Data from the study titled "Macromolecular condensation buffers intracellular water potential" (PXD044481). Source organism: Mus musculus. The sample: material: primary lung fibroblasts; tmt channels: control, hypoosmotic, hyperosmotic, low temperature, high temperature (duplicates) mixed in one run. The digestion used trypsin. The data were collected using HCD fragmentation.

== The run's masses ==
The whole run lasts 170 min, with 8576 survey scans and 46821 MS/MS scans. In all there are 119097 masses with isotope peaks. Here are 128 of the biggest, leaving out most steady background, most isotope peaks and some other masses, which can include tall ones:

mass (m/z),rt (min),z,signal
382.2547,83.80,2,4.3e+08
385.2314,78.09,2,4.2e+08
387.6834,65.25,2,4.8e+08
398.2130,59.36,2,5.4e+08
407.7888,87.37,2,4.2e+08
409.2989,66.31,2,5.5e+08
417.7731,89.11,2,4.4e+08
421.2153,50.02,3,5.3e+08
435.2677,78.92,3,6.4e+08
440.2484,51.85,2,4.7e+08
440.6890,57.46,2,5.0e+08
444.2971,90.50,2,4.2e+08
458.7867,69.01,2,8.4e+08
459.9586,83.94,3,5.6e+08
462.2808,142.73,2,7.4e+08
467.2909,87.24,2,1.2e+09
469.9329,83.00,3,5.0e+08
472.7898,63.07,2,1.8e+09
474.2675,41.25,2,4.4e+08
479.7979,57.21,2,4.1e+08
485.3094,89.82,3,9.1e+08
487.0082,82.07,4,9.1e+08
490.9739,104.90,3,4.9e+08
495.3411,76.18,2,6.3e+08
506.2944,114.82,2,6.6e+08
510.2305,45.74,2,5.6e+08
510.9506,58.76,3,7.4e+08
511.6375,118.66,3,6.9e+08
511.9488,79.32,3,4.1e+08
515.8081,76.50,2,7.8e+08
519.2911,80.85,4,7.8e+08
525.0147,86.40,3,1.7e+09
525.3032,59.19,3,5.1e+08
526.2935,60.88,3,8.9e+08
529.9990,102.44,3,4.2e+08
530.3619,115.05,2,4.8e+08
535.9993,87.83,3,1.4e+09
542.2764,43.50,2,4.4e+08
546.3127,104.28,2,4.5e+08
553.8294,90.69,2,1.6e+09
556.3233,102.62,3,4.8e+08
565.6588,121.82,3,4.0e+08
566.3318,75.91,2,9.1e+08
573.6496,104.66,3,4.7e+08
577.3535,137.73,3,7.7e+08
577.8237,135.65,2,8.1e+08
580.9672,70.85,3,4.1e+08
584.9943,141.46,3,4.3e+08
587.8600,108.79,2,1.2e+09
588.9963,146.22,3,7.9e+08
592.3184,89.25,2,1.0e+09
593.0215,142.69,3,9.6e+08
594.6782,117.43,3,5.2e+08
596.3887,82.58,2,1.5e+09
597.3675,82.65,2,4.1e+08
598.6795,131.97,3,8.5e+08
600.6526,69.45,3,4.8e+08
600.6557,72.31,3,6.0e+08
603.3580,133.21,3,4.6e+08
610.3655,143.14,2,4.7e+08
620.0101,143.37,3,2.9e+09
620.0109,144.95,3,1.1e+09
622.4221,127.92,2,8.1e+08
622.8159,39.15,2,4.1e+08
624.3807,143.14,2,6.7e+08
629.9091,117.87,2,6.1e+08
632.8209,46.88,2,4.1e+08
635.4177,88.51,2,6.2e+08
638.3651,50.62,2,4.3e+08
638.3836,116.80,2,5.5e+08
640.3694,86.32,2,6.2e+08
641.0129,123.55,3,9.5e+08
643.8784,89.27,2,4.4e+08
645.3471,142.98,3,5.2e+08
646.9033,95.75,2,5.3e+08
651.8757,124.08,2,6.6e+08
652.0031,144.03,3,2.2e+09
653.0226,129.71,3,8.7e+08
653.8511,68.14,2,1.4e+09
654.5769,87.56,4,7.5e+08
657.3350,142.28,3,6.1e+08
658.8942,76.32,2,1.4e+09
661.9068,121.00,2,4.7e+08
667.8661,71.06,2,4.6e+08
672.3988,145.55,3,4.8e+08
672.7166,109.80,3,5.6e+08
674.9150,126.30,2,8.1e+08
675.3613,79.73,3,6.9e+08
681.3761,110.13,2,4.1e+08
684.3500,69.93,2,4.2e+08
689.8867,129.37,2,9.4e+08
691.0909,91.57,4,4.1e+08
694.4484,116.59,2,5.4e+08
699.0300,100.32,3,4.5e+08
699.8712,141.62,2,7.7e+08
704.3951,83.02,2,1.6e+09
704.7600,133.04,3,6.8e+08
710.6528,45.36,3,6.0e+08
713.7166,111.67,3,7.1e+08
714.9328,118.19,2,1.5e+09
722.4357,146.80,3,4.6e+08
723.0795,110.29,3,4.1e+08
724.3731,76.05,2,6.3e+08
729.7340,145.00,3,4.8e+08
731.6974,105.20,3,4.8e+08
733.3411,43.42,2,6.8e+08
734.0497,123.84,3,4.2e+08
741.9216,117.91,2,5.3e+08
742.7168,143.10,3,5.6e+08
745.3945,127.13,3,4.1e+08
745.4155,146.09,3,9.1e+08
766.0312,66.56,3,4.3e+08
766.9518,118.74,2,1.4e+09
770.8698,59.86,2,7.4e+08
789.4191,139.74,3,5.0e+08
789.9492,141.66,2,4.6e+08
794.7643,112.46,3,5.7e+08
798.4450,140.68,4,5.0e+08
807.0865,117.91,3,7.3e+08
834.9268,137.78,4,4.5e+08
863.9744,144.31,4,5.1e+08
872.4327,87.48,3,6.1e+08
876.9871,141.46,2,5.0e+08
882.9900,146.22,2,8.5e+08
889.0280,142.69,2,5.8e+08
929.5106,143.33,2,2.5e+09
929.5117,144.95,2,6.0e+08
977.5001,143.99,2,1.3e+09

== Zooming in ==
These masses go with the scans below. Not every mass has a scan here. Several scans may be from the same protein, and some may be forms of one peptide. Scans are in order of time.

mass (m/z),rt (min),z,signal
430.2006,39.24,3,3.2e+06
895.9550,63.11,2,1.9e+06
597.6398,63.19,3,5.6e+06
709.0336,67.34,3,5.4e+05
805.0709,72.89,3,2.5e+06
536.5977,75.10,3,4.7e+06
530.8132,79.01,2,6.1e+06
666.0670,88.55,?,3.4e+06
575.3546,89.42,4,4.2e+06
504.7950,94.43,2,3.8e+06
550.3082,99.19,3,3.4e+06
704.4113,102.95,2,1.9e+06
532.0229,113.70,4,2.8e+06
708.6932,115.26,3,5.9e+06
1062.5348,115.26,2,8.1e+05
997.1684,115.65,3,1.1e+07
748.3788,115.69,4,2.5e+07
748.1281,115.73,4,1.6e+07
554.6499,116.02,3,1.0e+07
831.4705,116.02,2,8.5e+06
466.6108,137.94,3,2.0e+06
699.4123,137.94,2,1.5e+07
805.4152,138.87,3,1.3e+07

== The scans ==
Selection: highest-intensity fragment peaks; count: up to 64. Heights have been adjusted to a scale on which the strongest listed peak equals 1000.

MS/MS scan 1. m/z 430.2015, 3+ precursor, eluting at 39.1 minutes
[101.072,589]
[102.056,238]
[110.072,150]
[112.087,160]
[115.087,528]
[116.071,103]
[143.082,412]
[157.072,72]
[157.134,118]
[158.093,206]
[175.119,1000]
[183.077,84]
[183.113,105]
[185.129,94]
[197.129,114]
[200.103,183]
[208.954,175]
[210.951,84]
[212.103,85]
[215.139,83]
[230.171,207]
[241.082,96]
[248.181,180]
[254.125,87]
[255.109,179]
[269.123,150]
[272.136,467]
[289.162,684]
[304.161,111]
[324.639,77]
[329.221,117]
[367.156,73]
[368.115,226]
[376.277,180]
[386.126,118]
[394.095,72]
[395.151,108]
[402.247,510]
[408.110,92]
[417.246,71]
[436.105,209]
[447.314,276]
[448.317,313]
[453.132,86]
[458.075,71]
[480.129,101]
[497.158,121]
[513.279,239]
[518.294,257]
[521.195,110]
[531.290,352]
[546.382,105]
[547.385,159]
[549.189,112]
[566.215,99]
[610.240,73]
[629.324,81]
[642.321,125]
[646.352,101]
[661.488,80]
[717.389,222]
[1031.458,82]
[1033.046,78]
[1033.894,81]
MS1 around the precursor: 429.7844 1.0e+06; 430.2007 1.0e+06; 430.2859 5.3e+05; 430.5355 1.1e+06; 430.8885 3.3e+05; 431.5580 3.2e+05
Ions assigned: no assignments
Potential peptides: none found

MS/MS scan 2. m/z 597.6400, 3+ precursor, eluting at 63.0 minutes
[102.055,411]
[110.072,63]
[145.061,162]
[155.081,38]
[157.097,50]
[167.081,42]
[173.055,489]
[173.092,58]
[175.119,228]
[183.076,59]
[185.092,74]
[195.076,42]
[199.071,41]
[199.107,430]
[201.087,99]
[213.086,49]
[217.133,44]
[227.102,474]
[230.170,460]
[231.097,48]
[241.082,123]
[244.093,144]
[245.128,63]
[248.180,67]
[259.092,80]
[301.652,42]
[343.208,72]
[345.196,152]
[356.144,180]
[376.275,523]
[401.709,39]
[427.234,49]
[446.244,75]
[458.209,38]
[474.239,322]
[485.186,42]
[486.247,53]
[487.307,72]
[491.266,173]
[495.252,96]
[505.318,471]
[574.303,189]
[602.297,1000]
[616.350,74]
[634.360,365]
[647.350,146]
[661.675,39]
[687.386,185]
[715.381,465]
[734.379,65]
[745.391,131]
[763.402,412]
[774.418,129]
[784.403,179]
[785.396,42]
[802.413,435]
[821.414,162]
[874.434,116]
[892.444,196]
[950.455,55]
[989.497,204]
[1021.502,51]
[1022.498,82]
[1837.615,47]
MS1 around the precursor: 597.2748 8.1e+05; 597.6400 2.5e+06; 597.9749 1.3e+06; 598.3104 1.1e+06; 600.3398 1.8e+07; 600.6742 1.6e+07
Ions assigned: 376.275 y1 +K[TMT6plex] | 505.318 y2 +E | 634.360 y3 +E | 763.402 y4 +E | 892.444 y5 +E | 989.497 y6 +P | 495.252 y6^2 | 345.196 b1 +[TMT6plex]-D | 474.239 b2 +E | 602.297 b3 +Q | 715.381 b4 +L | 802.413 b5 +S | 487.307 y2-18 | 616.350 y3-18 | 745.391 y4-18 | 874.434 y5-18 | 486.247 y6-18^2 | 784.403 b5-18 | 446.244 a2 | 574.303 a3 | 687.386 a4 | 774.418 a5 | 157.097 SP-28 internal | 167.081 SP-18 internal | 185.092 SP internal | 199.107 PE-28 internal | 227.102 PE internal | 231.097 EE-28 internal | 241.082 EE-18 internal | 259.092 EE internal | 356.144 PEE internal | 485.186 PEEE internal | 102.055 E immonium | 230.170 cleaved tag
Potential peptides:
1) [TMT6plex]-DEQLSPEEEEK[TMT6plex] | almost certain, 99%
Source protein: Fos-related antigen 2 (Fosl2, P47930)

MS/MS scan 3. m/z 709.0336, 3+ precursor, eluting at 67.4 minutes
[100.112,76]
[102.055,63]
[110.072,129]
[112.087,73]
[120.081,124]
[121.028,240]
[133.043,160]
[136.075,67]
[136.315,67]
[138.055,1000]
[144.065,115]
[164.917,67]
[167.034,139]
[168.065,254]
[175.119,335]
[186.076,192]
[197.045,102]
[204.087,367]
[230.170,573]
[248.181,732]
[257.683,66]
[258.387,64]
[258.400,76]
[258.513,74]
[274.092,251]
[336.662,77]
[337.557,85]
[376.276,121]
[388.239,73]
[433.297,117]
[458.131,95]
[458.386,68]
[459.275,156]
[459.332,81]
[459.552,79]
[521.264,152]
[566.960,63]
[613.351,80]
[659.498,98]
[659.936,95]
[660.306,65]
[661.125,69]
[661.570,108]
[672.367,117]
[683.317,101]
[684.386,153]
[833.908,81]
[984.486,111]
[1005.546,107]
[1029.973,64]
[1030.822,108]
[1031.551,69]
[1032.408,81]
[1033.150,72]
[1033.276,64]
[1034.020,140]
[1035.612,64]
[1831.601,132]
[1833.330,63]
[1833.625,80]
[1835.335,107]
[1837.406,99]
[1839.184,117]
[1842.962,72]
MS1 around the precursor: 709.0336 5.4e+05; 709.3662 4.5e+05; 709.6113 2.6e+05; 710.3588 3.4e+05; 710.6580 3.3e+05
Ions assigned: 175.119 y1 +R | 672.367 y6 | 833.908 y15^2 | 388.239 b2 +[TMT6plex]-AS | 459.275 b3 +A | 613.351 b5 +PG | 684.386 b6 +A | 1005.546 y9-17 | 102.055 E immonium | 112.087 R-17 immonium | 133.043 C(cam) immonium | 230.170 cleaved tag
Potential peptides:
1) [TMT6plex]-ASAPGAVC[Carbamidomethyl]C[Carbamidomethyl]PPRPALSER | more likely than not, 80%
2) something else | less likely, 20%
Source protein: Heparin binding growth factor (Hdgf, A0AA74KSY4), if the peptide is right

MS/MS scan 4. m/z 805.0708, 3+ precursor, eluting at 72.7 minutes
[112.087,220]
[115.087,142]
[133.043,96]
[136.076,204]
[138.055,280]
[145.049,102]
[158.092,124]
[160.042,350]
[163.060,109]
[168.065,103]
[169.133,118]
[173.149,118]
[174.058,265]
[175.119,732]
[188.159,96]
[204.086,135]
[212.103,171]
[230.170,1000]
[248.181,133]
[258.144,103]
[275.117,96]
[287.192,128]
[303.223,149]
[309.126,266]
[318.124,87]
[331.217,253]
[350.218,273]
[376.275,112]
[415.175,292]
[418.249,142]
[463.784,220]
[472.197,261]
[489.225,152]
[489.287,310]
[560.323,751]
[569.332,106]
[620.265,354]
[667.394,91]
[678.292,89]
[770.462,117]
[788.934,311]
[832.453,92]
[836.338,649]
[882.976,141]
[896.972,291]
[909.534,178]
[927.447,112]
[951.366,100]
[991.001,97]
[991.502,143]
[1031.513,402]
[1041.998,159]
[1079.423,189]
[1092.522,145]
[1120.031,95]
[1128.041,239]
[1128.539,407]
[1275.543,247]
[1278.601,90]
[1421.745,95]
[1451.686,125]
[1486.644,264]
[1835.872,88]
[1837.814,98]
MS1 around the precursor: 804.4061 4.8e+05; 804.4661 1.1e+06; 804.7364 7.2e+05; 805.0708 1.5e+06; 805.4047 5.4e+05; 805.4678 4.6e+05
Ions assigned: 175.119 y1 +R | 489.225 y4 +GPC[Carbamidomethyl] | 620.265 y5 +M | 836.338 y7 +SE | 951.366 y8 +D | 1079.423 y9 +Q | 1275.543 y11 +PV | 1486.644 y13 +PN | 331.217 b1 +[TMT6plex]-T | 418.249 b2 +S | 489.287 b3 +A | 560.323 b4 +A | 770.462 b6 +PI | 463.784 b7^2 +R | 569.332 b9^2 +PN | 667.394 b11^2 +PV | 788.934 b13^2 +QD | 832.453 b14^2 +S | 896.972 b15^2 +E | 991.001 b17^2 +MG | 158.092 y1-17 | 318.124 y2-17 | 415.175 y3-17 | 472.197 y4-17 | 909.534 b7-17 | 303.223 a1 | 212.103 PN internal | 112.087 R-17 immonium | 133.043 C(cam) immonium | 230.170 cleaved tag | 991.502 b17^2+i
Potential peptides:
1) [TMT6plex]-TSAAPIRPNPVQDSEMGPC[Carbamidomethyl]R as its M+1 isotope | almost certain, 99%
Source protein: Insulin-like growth factor-binding protein 6 (Igfbp6, P47880)

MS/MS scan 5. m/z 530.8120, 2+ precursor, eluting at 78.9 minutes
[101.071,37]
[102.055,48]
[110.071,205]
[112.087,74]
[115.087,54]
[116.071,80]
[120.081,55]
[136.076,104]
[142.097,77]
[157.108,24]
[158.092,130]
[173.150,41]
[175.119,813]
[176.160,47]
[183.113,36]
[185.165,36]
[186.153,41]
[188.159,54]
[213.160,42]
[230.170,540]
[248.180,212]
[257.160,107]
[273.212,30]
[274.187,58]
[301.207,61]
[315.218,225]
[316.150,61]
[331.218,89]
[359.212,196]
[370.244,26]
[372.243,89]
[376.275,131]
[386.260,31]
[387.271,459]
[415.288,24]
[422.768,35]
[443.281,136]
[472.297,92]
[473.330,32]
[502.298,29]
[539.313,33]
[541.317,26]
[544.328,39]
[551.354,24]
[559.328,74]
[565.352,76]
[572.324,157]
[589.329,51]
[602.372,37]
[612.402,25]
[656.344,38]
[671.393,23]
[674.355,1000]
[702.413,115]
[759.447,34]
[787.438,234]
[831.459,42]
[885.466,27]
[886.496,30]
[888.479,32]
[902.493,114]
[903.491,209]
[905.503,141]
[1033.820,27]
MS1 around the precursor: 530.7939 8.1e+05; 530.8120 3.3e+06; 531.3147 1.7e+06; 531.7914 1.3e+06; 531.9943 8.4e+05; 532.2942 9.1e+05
Ions assigned: 175.119 y1 +R | 274.187 y2 +V | 387.271 y3 +I | 502.298 y4 +D | 589.329 y5 +S | 702.413 y6 +I | 359.212 b1 +[TMT6plex]-E | 472.297 b2 +I | 559.328 b3 +S | 674.355 b4 +D | 787.438 b5 +I | 157.108 y1-18 | 158.092 y1-17 | 257.160 y2-17 | 370.244 y3-17 | 541.317 b3-18 | 656.344 b4-18 | 331.218 a1 | 759.447 a5 | 185.165 IV-28 internal | 213.160 IV internal | 316.150 ISD internal | 102.055 E immonium | 112.087 R-17 immonium | 230.170 cleaved tag
Potential peptides:
1) [TMT6plex]-EISDIVR | almost certain, 99%
Source protein: Tyrosine-protein kinase ABL1 (Abl1, P00520)

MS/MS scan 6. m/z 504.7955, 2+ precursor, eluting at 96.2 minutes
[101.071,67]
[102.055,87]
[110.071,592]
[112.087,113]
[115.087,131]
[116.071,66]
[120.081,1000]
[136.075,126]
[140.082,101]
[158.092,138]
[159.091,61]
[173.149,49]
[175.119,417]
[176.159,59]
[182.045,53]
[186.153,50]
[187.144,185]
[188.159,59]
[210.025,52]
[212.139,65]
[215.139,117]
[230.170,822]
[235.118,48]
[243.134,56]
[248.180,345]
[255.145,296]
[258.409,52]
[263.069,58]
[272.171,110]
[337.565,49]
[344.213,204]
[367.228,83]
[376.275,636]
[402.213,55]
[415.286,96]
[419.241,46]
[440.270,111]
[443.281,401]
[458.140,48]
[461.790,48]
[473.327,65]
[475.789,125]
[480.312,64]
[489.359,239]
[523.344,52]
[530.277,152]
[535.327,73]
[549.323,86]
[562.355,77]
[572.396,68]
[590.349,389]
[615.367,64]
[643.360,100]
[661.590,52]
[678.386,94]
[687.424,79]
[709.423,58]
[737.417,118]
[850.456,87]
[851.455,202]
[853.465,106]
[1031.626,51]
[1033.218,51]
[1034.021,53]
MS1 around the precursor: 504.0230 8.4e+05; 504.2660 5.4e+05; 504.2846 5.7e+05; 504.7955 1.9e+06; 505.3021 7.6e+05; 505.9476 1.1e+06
Ions assigned: no assignments
Potential peptides: no reliable match

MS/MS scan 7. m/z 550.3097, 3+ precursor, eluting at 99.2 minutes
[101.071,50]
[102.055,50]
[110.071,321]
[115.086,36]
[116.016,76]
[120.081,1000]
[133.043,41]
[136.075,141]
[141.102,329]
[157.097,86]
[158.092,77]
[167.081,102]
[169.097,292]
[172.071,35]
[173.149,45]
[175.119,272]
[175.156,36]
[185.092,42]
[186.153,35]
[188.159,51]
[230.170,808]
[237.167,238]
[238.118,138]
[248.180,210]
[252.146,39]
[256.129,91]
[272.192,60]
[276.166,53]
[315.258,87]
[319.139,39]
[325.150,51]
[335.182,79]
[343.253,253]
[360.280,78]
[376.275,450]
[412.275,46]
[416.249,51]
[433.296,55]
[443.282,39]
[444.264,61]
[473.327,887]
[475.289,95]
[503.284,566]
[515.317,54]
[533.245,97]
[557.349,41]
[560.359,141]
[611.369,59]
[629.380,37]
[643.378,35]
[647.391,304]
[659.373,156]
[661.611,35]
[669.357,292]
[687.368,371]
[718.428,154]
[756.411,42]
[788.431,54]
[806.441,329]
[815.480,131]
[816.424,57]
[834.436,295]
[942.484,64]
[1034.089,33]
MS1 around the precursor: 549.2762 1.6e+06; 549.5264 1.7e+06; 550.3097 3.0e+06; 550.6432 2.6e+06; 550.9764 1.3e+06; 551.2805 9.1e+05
Ions assigned: 376.275 y1 +K[TMT6plex] | 473.327 y2 +P | 237.167 y2^2 | 560.359 y3 +S | 647.391 y4 +S | 718.428 y5 +A | 815.480 y6 +P | 343.253 b1 +[TMT6plex]-L | 503.284 b2 +C[Carbamidomethyl] | 687.368 b4 +PS | 834.436 b5 +F | 629.380 y4-18 | 669.357 b4-18 | 816.424 b5-18 | 315.258 a1 | 475.289 a2 | 659.373 a4 | 806.441 a5 | 141.102 PA-28 internal | 157.097 PS-28 internal | 167.081 PS-18 internal | 169.097 PA internal | 185.092 PS internal | 238.118 PAS-18 internal | 256.129 PAS internal | 120.081 F immonium | 133.043 C(cam) immonium | 230.170 cleaved tag
Potential peptides:
1) [TMT6plex]-LC[Carbamidomethyl]PSFPASSPK[TMT6plex] | almost certain, 99%
Source protein: Insulin receptor substrate 2 (Irs2, P81122)

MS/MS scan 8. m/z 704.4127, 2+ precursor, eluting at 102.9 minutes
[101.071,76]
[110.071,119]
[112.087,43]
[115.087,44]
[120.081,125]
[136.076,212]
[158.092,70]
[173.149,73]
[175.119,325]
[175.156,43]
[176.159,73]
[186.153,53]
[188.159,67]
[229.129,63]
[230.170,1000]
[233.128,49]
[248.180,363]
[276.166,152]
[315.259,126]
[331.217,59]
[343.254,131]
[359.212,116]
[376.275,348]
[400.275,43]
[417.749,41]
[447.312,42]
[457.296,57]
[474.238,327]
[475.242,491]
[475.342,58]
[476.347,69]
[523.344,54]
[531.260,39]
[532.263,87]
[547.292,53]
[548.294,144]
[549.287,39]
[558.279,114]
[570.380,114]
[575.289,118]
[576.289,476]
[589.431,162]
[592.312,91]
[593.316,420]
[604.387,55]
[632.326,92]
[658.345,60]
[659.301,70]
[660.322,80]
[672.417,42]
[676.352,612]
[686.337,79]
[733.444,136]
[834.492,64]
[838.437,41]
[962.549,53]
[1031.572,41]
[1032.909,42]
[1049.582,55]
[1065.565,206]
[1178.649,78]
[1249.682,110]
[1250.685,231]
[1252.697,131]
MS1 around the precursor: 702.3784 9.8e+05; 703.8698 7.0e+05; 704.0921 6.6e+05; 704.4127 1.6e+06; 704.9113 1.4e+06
Ions assigned: 175.119 y1 +R | 838.437 y7 | 1065.565 y10 +GGL | 343.254 b1 +[TMT6plex]-L | 400.275 b2 +G | 457.296 b3 +G | 570.380 b4 +L | 733.444 b5 +Y | 834.492 b6 +T | 962.549 b7 +Q | 1049.582 b8 +S | 158.092 y1-17 | 229.129 y2-17 | 658.345 y6-17 | 1031.572 b8-18 | 315.259 a1 | 101.071 Q immonium | 112.087 R-17 immonium | 136.076 Y immonium | 230.170 cleaved tag
Potential peptides:
1) [TMT6plex]-LGGLYTQSLAR | almost certain, 99%
Source protein: Inactive tyrosine-protein kinase PRAG1 (Prag1, Q571I4)

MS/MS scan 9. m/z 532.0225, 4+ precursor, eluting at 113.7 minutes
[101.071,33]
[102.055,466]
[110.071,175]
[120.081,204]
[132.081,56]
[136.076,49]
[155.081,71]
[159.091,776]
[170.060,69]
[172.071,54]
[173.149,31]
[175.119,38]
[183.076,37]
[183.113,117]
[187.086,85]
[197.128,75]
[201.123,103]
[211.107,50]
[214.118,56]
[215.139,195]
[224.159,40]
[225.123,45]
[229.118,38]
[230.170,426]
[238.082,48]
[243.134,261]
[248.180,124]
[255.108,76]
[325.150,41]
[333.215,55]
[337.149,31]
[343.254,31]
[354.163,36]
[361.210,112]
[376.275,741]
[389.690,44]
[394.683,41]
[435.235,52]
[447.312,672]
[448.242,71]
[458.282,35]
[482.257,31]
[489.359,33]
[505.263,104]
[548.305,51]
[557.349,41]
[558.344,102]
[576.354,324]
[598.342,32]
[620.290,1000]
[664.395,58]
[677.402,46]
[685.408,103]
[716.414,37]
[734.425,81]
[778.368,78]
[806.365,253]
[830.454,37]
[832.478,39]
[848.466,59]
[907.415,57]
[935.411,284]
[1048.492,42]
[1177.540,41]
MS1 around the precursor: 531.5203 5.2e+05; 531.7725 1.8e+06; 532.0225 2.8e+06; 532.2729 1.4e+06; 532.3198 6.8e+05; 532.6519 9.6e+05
Ions assigned: 376.275 y1 +K[TMT6plex] | 447.312 y2 +A | 224.159 y2^2 | 576.354 y3 +E | 677.402 y4 +T | 734.425 y5 +G | 848.466 y6 +N | 361.210 b1 +[TMT6plex]-M | 448.242 b2 +S | 505.263 b3 +G | 620.290 b4 +D | 806.365 b5 +W | 935.411 b6 +E | 1048.492 b7 +L | 1177.540 b8 +E | 558.344 y3-18 | 716.414 y5-18 | 830.454 y6-18 | 333.215 a1 | 907.415 a6 | 172.071 NG internal | 201.123 EV-28 internal | 211.107 EV-18 internal | 214.118 VN internal | 215.139 EL-28 internal | 225.123 EL-18 internal | 229.118 EV internal | 243.134 EL internal | 102.055 E immonium | 159.091 W immonium | 230.170 cleaved tag
Potential peptides:
1) [TMT6plex]-MSGDWELEVNGTEAK[TMT6plex] as its M+1 isotope | almost certain, 99%
Source protein: Complement component 1 Q subcomponent-binding protein, mitochondrial (C1qbp, O35658)

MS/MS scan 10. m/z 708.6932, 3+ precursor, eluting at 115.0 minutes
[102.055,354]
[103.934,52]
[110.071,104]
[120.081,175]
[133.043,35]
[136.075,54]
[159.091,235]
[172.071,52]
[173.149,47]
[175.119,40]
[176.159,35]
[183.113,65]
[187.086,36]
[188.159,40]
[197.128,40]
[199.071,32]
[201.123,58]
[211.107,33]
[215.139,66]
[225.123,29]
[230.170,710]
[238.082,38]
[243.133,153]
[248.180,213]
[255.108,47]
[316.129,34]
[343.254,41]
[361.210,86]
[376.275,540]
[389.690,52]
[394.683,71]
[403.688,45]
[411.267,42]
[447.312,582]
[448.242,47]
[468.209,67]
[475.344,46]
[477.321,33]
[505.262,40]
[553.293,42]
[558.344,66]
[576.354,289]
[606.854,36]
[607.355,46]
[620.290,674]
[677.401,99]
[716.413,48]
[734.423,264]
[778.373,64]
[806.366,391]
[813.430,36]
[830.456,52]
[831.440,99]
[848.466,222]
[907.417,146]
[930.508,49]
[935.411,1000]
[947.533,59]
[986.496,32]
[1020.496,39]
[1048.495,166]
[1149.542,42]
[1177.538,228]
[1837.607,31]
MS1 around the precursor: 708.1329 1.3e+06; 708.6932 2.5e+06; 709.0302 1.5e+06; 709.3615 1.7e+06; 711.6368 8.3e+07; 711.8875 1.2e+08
Ions assigned: 376.275 y1 +K[TMT6plex] | 447.312 y2 +A | 576.354 y3 +E | 677.401 y4 +T | 734.423 y5 +G | 848.466 y6 +N | 947.533 y7 +V | 361.210 b1 +[TMT6plex]-M | 448.242 b2 +S | 505.262 b3 +G | 620.290 b4 +D | 806.366 b5 +W | 935.411 b6 +E | 1048.495 b7 +L | 1177.538 b8 +E | 558.344 y3-18 | 716.413 y5-18 | 830.456 y6-18 | 831.440 y6-17 | 930.508 y7-17 | 778.373 a5 | 907.417 a6 | 1020.496 a7 | 1149.542 a8 | 172.071 NG internal | 215.139 EL-28 internal | 225.123 EL-18 internal | 243.133 EL internal | 316.129 WE internal | 102.055 E immonium | 159.091 W immonium | 230.170 cleaved tag
Potential peptides:
1) [TMT6plex]-MSGDWELEVNGTEAK[TMT6plex] | almost certain, 99%
Source protein: Complement component 1 Q subcomponent-binding protein, mitochondrial (C1qbp, O35658)

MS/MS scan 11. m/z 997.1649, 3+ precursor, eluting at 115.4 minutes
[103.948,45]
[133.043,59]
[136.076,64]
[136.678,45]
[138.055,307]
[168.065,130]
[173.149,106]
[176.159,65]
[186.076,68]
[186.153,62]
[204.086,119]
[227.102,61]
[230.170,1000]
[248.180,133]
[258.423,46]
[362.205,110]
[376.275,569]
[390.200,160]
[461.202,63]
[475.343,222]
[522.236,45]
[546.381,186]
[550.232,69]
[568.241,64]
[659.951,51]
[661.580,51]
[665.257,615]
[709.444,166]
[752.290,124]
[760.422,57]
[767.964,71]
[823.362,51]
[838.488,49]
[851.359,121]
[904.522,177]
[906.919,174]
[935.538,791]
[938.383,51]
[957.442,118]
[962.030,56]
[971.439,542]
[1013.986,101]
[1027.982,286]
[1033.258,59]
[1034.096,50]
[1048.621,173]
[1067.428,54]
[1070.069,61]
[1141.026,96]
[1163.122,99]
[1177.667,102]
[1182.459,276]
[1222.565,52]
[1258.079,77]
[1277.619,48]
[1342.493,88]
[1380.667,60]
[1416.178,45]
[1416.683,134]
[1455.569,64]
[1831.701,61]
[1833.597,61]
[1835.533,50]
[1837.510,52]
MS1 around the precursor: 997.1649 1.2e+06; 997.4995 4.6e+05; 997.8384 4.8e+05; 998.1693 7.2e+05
Ions assigned: 376.275 y1 +K[TMT6plex] | 475.343 y2 +V | 546.381 y3 +A | 709.444 y4 +Y | 838.488 y5 +E | 935.538 y6 +P | 1048.621 y7 +L | 1177.667 y8 +E | 767.964 y9^2 +K[TMT6plex] | 904.522 y11^2 +C[Carbamidomethyl]I | 962.030 y12^2 +D | 1070.069 y14^2 +SE | 1163.122 y16^2 +SV | 390.200 b1 +[TMT6plex]-C[Carbamidomethyl] | 550.232 b2 +C[Carbamidomethyl] | 665.257 b3 +D | 752.290 b4 +S | 851.359 b5 +V | 938.383 b6 +S | 1067.428 b7 +E | 1182.459 b8 +D | 1342.493 b9 +C[Carbamidomethyl] | 1455.569 b10 +I | 906.919 b11^2 +K[TMT6plex] | 971.439 b12^2 +E | 1027.982 b13^2 +L | 1141.026 b15^2 +PE | 1222.565 b16^2 +Y | 1258.079 b17^2 +A | 362.205 a1 | 522.236 a2 | 823.362 a5 | 227.102 PE internal | 461.202 PEYA internal | 760.422 C[Carbamidomethyl]IK[TMT6plex]E internal | 133.043 C(cam) immonium | 136.076 Y immonium | 230.170 cleaved tag
Potential peptides:
1) [TMT6plex]-C[Carbamidomethyl]C[Carbamidomethyl]DSVSEDC[Carbamidomethyl]IK[TMT6plex]ELPEYAVK[TMT6plex] | almost certain, 99%
Source protein: Vitamin D-binding protein (GC, Q3MHN5, Bos taurus), a common contaminant

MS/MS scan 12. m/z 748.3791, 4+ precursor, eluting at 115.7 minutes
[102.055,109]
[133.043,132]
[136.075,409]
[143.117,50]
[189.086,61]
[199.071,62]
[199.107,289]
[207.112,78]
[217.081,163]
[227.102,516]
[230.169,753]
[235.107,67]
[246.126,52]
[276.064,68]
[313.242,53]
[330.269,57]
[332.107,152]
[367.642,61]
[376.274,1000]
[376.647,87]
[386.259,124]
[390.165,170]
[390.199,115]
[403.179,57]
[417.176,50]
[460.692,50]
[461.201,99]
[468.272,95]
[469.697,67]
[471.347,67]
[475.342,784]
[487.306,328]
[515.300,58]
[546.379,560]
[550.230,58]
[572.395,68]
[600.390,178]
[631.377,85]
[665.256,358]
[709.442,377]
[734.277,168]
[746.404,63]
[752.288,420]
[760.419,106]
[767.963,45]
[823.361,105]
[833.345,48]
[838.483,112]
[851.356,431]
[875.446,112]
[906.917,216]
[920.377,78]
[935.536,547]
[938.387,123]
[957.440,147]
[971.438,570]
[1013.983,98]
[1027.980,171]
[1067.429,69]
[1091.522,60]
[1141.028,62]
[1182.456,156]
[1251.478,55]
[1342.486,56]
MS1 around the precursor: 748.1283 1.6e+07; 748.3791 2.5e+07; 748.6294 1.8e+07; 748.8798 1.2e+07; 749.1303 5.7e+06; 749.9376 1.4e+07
Ions assigned: 376.274 y1 +K[TMT6plex] | 475.342 y2 +V | 546.379 y3 +A | 709.442 y4 +Y | 838.483 y5 +E | 935.536 y6 +P | 468.272 y6^2 | 767.963 y9^2 +K[TMT6plex]EL | 390.199 b1 +[TMT6plex]-C[Carbamidomethyl] | 550.230 b2 +C[Carbamidomethyl] | 665.256 b3 +D | 752.288 b4 +S | 851.356 b5 +V | 938.387 b6 +S | 1067.429 b7 +E | 1182.456 b8 +D | 1342.486 b9 +C[Carbamidomethyl] | 906.917 b11^2 +IK[TMT6plex] | 971.438 b12^2 +E | 1027.980 b13^2 +L | 1141.028 b15^2 +PE | 734.277 b4-18 | 833.345 b5-18 | 920.377 b6-18 | 823.361 a5 | 189.086 SE-28 internal | 199.071 SE-18 internal | 199.107 PE-28 internal | 207.112 YA-28 internal | 217.081 SE internal | 227.102 PE internal | 235.107 YA internal | 276.064 C[Carbamidomethyl]D internal | 332.107 SED internal | 390.165 PEY internal | 403.179 SVSE internal | 461.201 PEYA internal | 471.347 IK[TMT6plex] internal | 487.306 K[TMT6plex]E internal | 600.390 IK[TMT6plex]E internal | 631.377 C[Carbamidomethyl]IK[TMT6plex] internal | 746.404 DC[Carbamidomethyl]IK[TMT6plex] internal | 760.419 C[Carbamidomethyl]IK[TMT6plex]E internal | 102.055 E immonium | 133.043 C(cam) immonium | 136.075 Y immonium | 230.169 cleaved tag
Potential peptides:
1) [TMT6plex]-C[Carbamidomethyl]C[Carbamidomethyl]DSVSEDC[Carbamidomethyl]IK[TMT6plex]ELPEYAVK[TMT6plex] as its M+1 isotope | almost certain, 99%
Source protein: Vitamin D-binding protein (GC, Q3MHN5, Bos taurus), a common contaminant

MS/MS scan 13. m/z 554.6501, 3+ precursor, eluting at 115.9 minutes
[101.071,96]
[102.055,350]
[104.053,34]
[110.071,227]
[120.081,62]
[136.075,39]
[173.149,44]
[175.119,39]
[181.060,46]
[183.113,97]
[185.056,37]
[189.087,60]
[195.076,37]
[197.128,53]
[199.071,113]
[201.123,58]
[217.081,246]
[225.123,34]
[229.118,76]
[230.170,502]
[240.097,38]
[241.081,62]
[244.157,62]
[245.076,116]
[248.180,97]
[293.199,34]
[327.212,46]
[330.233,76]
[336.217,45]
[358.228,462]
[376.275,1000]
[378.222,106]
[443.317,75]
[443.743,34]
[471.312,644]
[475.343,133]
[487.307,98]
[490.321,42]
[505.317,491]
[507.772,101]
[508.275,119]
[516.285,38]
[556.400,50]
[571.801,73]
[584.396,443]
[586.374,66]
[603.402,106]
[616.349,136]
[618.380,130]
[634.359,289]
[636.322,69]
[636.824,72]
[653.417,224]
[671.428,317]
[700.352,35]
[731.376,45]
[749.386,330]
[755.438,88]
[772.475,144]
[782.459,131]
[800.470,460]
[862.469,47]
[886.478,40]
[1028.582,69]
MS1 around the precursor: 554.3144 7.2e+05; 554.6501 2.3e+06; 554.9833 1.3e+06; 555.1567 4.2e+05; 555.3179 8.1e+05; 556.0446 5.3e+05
Ions assigned: 376.275 y1 +K[TMT6plex] | 505.317 y2 +E | 634.359 y3 +E | 749.386 y4 +D | 862.469 y5 +L | 358.228 b1 +[TMT6plex]-Q | 471.312 b2 +L | 584.396 b3 +L | 671.428 b4 +S | 800.470 b5 +E | 1028.582 b7 +LD | 487.307 y2-18 | 244.157 y2-18^2 | 616.349 y3-18 | 731.376 y4-18 | 653.417 b4-18 | 782.459 b5-18 | 330.233 a1 | 443.317 a2 | 556.400 a3 | 772.475 a5 | 183.113 LS-18 internal | 189.087 SE-28 internal | 199.071 SE-18 internal | 201.123 LS internal | 217.081 SE internal | 229.118 LD internal | 245.076 DE internal | 101.071 Q immonium | 102.055 E immonium | 230.170 cleaved tag
Potential peptides:
1) [TMT6plex]-QLLSELDEEK[TMT6plex] | almost certain, 99%
Source protein: SH3 domain-containing kinase-binding protein 1 (Sh3kbp1, Q8R550)
Likely interfering peptide: [TMT6plex]-FLQHMQQEQIVQVK[TMT6plex] [z=4] - 475.343 y2 | 490.321 b2 | 603.402 y3 | 618.380 b3 | 755.438 b4 | 886.478 b5

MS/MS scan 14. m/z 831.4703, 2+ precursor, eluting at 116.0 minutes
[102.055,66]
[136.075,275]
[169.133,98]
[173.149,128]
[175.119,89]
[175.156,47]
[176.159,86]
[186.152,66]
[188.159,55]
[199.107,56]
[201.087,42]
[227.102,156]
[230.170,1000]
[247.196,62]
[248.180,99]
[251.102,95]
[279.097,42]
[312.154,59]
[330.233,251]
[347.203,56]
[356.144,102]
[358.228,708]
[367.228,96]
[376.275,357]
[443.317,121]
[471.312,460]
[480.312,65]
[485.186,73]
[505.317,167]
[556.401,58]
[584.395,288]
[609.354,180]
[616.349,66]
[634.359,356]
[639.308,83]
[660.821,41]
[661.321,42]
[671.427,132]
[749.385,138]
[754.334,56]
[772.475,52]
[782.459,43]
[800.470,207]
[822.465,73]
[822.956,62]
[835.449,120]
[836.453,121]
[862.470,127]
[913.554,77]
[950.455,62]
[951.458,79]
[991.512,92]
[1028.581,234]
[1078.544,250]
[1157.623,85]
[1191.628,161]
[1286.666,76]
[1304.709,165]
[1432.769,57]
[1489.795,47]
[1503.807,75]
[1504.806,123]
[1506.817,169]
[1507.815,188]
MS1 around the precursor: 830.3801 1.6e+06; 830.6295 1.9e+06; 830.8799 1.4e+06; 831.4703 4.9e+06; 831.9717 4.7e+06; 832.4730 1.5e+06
The same neutral mass as scan 13, in a different charge state and at about the same time. The peaks in common include scan 13's b4, b5, b7, y1, y2, y3, y4 and y5.
Ions assigned: 376.275 y1 +K[TMT6plex] | 505.317 y2 +E | 634.359 y3 +E | 749.385 y4 +D | 862.470 y5 +L | 991.512 y6 +E | 1078.544 y7 +S | 1191.628 y8 +L | 1304.709 y9 +L | 358.228 b1 +[TMT6plex]-Q | 471.312 b2 +L | 584.395 b3 +L | 671.427 b4 +S | 800.470 b5 +E | 913.554 b6 +L | 1028.581 b7 +D | 1157.623 b8 +E | 1286.666 b9 +E | 616.349 y3-18 | 782.459 b5-18 | 330.233 a1 | 443.317 a2 | 556.401 a3 | 772.475 a5 | 822.465 prec-18^2 | 822.956 prec-17^2 | 102.055 E immonium | 230.170 cleaved tag
Potential peptides:
1) [TMT6plex]-QLLSELDEEK[TMT6plex] | almost certain, 99%
Source protein: SH3 domain-containing kinase-binding protein 1 (Sh3kbp1, Q8R550)

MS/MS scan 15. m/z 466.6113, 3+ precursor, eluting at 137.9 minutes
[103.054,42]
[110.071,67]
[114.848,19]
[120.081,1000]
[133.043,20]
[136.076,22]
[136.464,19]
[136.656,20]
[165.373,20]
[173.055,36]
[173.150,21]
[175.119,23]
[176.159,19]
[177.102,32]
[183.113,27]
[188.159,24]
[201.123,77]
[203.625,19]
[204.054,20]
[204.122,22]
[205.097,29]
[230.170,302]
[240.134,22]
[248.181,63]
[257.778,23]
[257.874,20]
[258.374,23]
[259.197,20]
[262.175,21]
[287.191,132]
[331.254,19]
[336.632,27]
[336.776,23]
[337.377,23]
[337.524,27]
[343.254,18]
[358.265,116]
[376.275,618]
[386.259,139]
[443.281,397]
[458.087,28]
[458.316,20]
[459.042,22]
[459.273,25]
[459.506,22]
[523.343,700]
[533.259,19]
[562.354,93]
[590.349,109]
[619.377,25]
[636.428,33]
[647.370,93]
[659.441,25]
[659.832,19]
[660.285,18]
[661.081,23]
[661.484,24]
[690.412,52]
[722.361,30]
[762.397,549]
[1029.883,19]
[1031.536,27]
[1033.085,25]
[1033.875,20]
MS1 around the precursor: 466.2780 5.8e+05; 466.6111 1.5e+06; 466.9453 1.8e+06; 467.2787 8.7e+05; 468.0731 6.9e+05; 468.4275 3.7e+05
Ions assigned: 376.275 y1 +K[TMT6plex] | 523.343 y2 +F | 262.175 y2^2 | 636.428 y3 +I | 287.191 b1 +[TMT6plex]-G | 386.259 b2 +V | 443.281 b3 +G | 590.349 b4 +F | 647.370 b5 +G | 762.397 b6 +D | 259.197 a1 | 358.265 a2 | 562.354 a4 | 619.377 a5 | 173.055 GD internal | 177.102 GF-28 internal | 205.097 GF internal | 120.081 F immonium | 230.170 cleaved tag
Potential peptides:
1) [TMT6plex]-GVGFGDIFK[TMT6plex] | almost certain, 99%
Source protein: SH3 domain-containing kinase-binding protein 1 (Sh3kbp1, Q8R550)

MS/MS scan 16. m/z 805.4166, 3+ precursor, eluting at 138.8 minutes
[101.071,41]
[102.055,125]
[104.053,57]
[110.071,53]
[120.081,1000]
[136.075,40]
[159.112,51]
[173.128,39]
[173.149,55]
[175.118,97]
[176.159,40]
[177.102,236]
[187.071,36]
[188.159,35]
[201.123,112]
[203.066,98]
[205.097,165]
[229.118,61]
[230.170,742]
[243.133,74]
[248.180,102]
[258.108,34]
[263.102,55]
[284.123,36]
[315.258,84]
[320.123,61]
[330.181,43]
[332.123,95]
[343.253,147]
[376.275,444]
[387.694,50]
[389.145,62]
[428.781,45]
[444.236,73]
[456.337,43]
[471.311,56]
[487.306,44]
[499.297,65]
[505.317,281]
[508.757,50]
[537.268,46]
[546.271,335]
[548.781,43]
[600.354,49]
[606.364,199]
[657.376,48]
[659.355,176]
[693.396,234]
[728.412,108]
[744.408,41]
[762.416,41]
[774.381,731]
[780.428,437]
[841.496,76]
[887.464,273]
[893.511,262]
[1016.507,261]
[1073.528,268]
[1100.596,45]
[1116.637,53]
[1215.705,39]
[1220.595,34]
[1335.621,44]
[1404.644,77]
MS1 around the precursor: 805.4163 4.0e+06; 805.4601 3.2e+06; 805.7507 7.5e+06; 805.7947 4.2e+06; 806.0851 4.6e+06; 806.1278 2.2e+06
Ions assigned: 376.275 y1 +K[TMT6plex] | 505.317 y2 +E | 606.364 y3 +T | 693.396 y4 +S | 780.428 y5 +S | 893.511 y6 +I | 546.271 b3 +[TMT6plex]-SND | 659.355 b4 +I | 774.381 b5 +D | 887.464 b6 +L | 1016.507 b7 +E | 1073.528 b8 +G | 1220.595 b9 +F | 1335.621 b10 +D | 487.306 y2-18 | 762.416 y5-18 | 1404.644 b11-18 | 173.128 IS-28 internal | 177.102 GF-28 internal | 187.071 EG internal | 201.123 IS internal | 203.066 DS internal | 205.097 GF internal | 229.118 DI internal | 243.133 LE internal | 263.102 FD internal | 320.123 GFD internal | 102.055 E immonium | 120.081 F immonium | 230.170 cleaved tag
Potential peptides:
1) [TMT6plex]-SNDIDLEGFDSVISSTEK[TMT6plex] | almost certain, 99%
Source protein: SH3 domain-containing kinase-binding protein 1 (Sh3kbp1, Q8R550)

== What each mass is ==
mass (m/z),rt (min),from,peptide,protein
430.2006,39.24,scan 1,unknown,-
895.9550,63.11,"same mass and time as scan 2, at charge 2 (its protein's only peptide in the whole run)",[TMT6plex]-DEQLSPEEEEK[TMT6plex],Fosl2 (rests on one peptide)
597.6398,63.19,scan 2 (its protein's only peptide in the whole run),[TMT6plex]-DEQLSPEEEEK[TMT6plex],Fosl2 (rests on one peptide)
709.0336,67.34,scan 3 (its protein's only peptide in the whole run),[TMT6plex]-ASAPGAVC[Carbamidomethyl]C[Carbamidomethyl]PPRPALSER (uncertain),"Hdgf, if the peptide is right (rests on one peptide)"
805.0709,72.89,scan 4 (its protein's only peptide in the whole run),[TMT6plex]-TSAAPIRPNPVQDSEMGPC[Carbamidomethyl]R as its M+1 isotope,Igfbp6 (rests on one peptide)
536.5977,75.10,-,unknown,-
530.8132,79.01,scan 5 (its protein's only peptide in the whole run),[TMT6plex]-EISDIVR,Abl1 (rests on one peptide)
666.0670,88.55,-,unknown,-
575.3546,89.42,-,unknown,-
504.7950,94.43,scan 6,unknown,-
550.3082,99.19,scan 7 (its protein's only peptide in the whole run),[TMT6plex]-LC[Carbamidomethyl]PSFPASSPK[TMT6plex],Irs2 (rests on one peptide)
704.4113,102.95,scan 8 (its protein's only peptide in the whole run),[TMT6plex]-LGGLYTQSLAR,Prag1 (rests on one peptide)
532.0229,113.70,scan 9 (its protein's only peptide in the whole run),[TMT6plex]-MSGDWELEVNGTEAK[TMT6plex] as its M+1 isotope,C1qbp (rests on one peptide)
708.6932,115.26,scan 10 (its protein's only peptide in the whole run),[TMT6plex]-MSGDWELEVNGTEAK[TMT6plex],C1qbp (rests on one peptide)
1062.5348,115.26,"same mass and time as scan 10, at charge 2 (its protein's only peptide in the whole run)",[TMT6plex]-MSGDWELEVNGTEAK[TMT6plex],C1qbp (rests on one peptide)
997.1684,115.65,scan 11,[TMT6plex]-C[Carbamidomethyl]C[Carbamidomethyl]DSVSEDC[Carbamidomethyl]IK[TMT6plex]ELPEYAVK[TMT6plex],"GC of Bos taurus, a contaminant"
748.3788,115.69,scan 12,[TMT6plex]-C[Carbamidomethyl]C[Carbamidomethyl]DSVSEDC[Carbamidomethyl]IK[TMT6plex]ELPEYAVK[TMT6plex] as its M+1 isotope,"GC of Bos taurus, a contaminant"
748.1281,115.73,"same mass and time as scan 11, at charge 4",[TMT6plex]-C[Carbamidomethyl]C[Carbamidomethyl]DSVSEDC[Carbamidomethyl]IK[TMT6plex]ELPEYAVK[TMT6plex],"GC of Bos taurus, a contaminant"
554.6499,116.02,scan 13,[TMT6plex]-QLLSELDEEK[TMT6plex],Sh3kbp1
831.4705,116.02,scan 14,[TMT6plex]-QLLSELDEEK[TMT6plex],Sh3kbp1
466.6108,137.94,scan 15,[TMT6plex]-GVGFGDIFK[TMT6plex],Sh3kbp1
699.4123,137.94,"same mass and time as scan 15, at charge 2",[TMT6plex]-GVGFGDIFK[TMT6plex],Sh3kbp1
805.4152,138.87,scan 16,[TMT6plex]-SNDIDLEGFDSVISSTEK[TMT6plex],Sh3kbp1

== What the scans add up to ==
- Scans 13, 14, 15 and 16: 3 peptides of SH3 domain-containing kinase-binding protein 1 (Sh3kbp1, Q8R550). These scans cover residues 256-264, 502-519 and 680-689 of its 709 residues.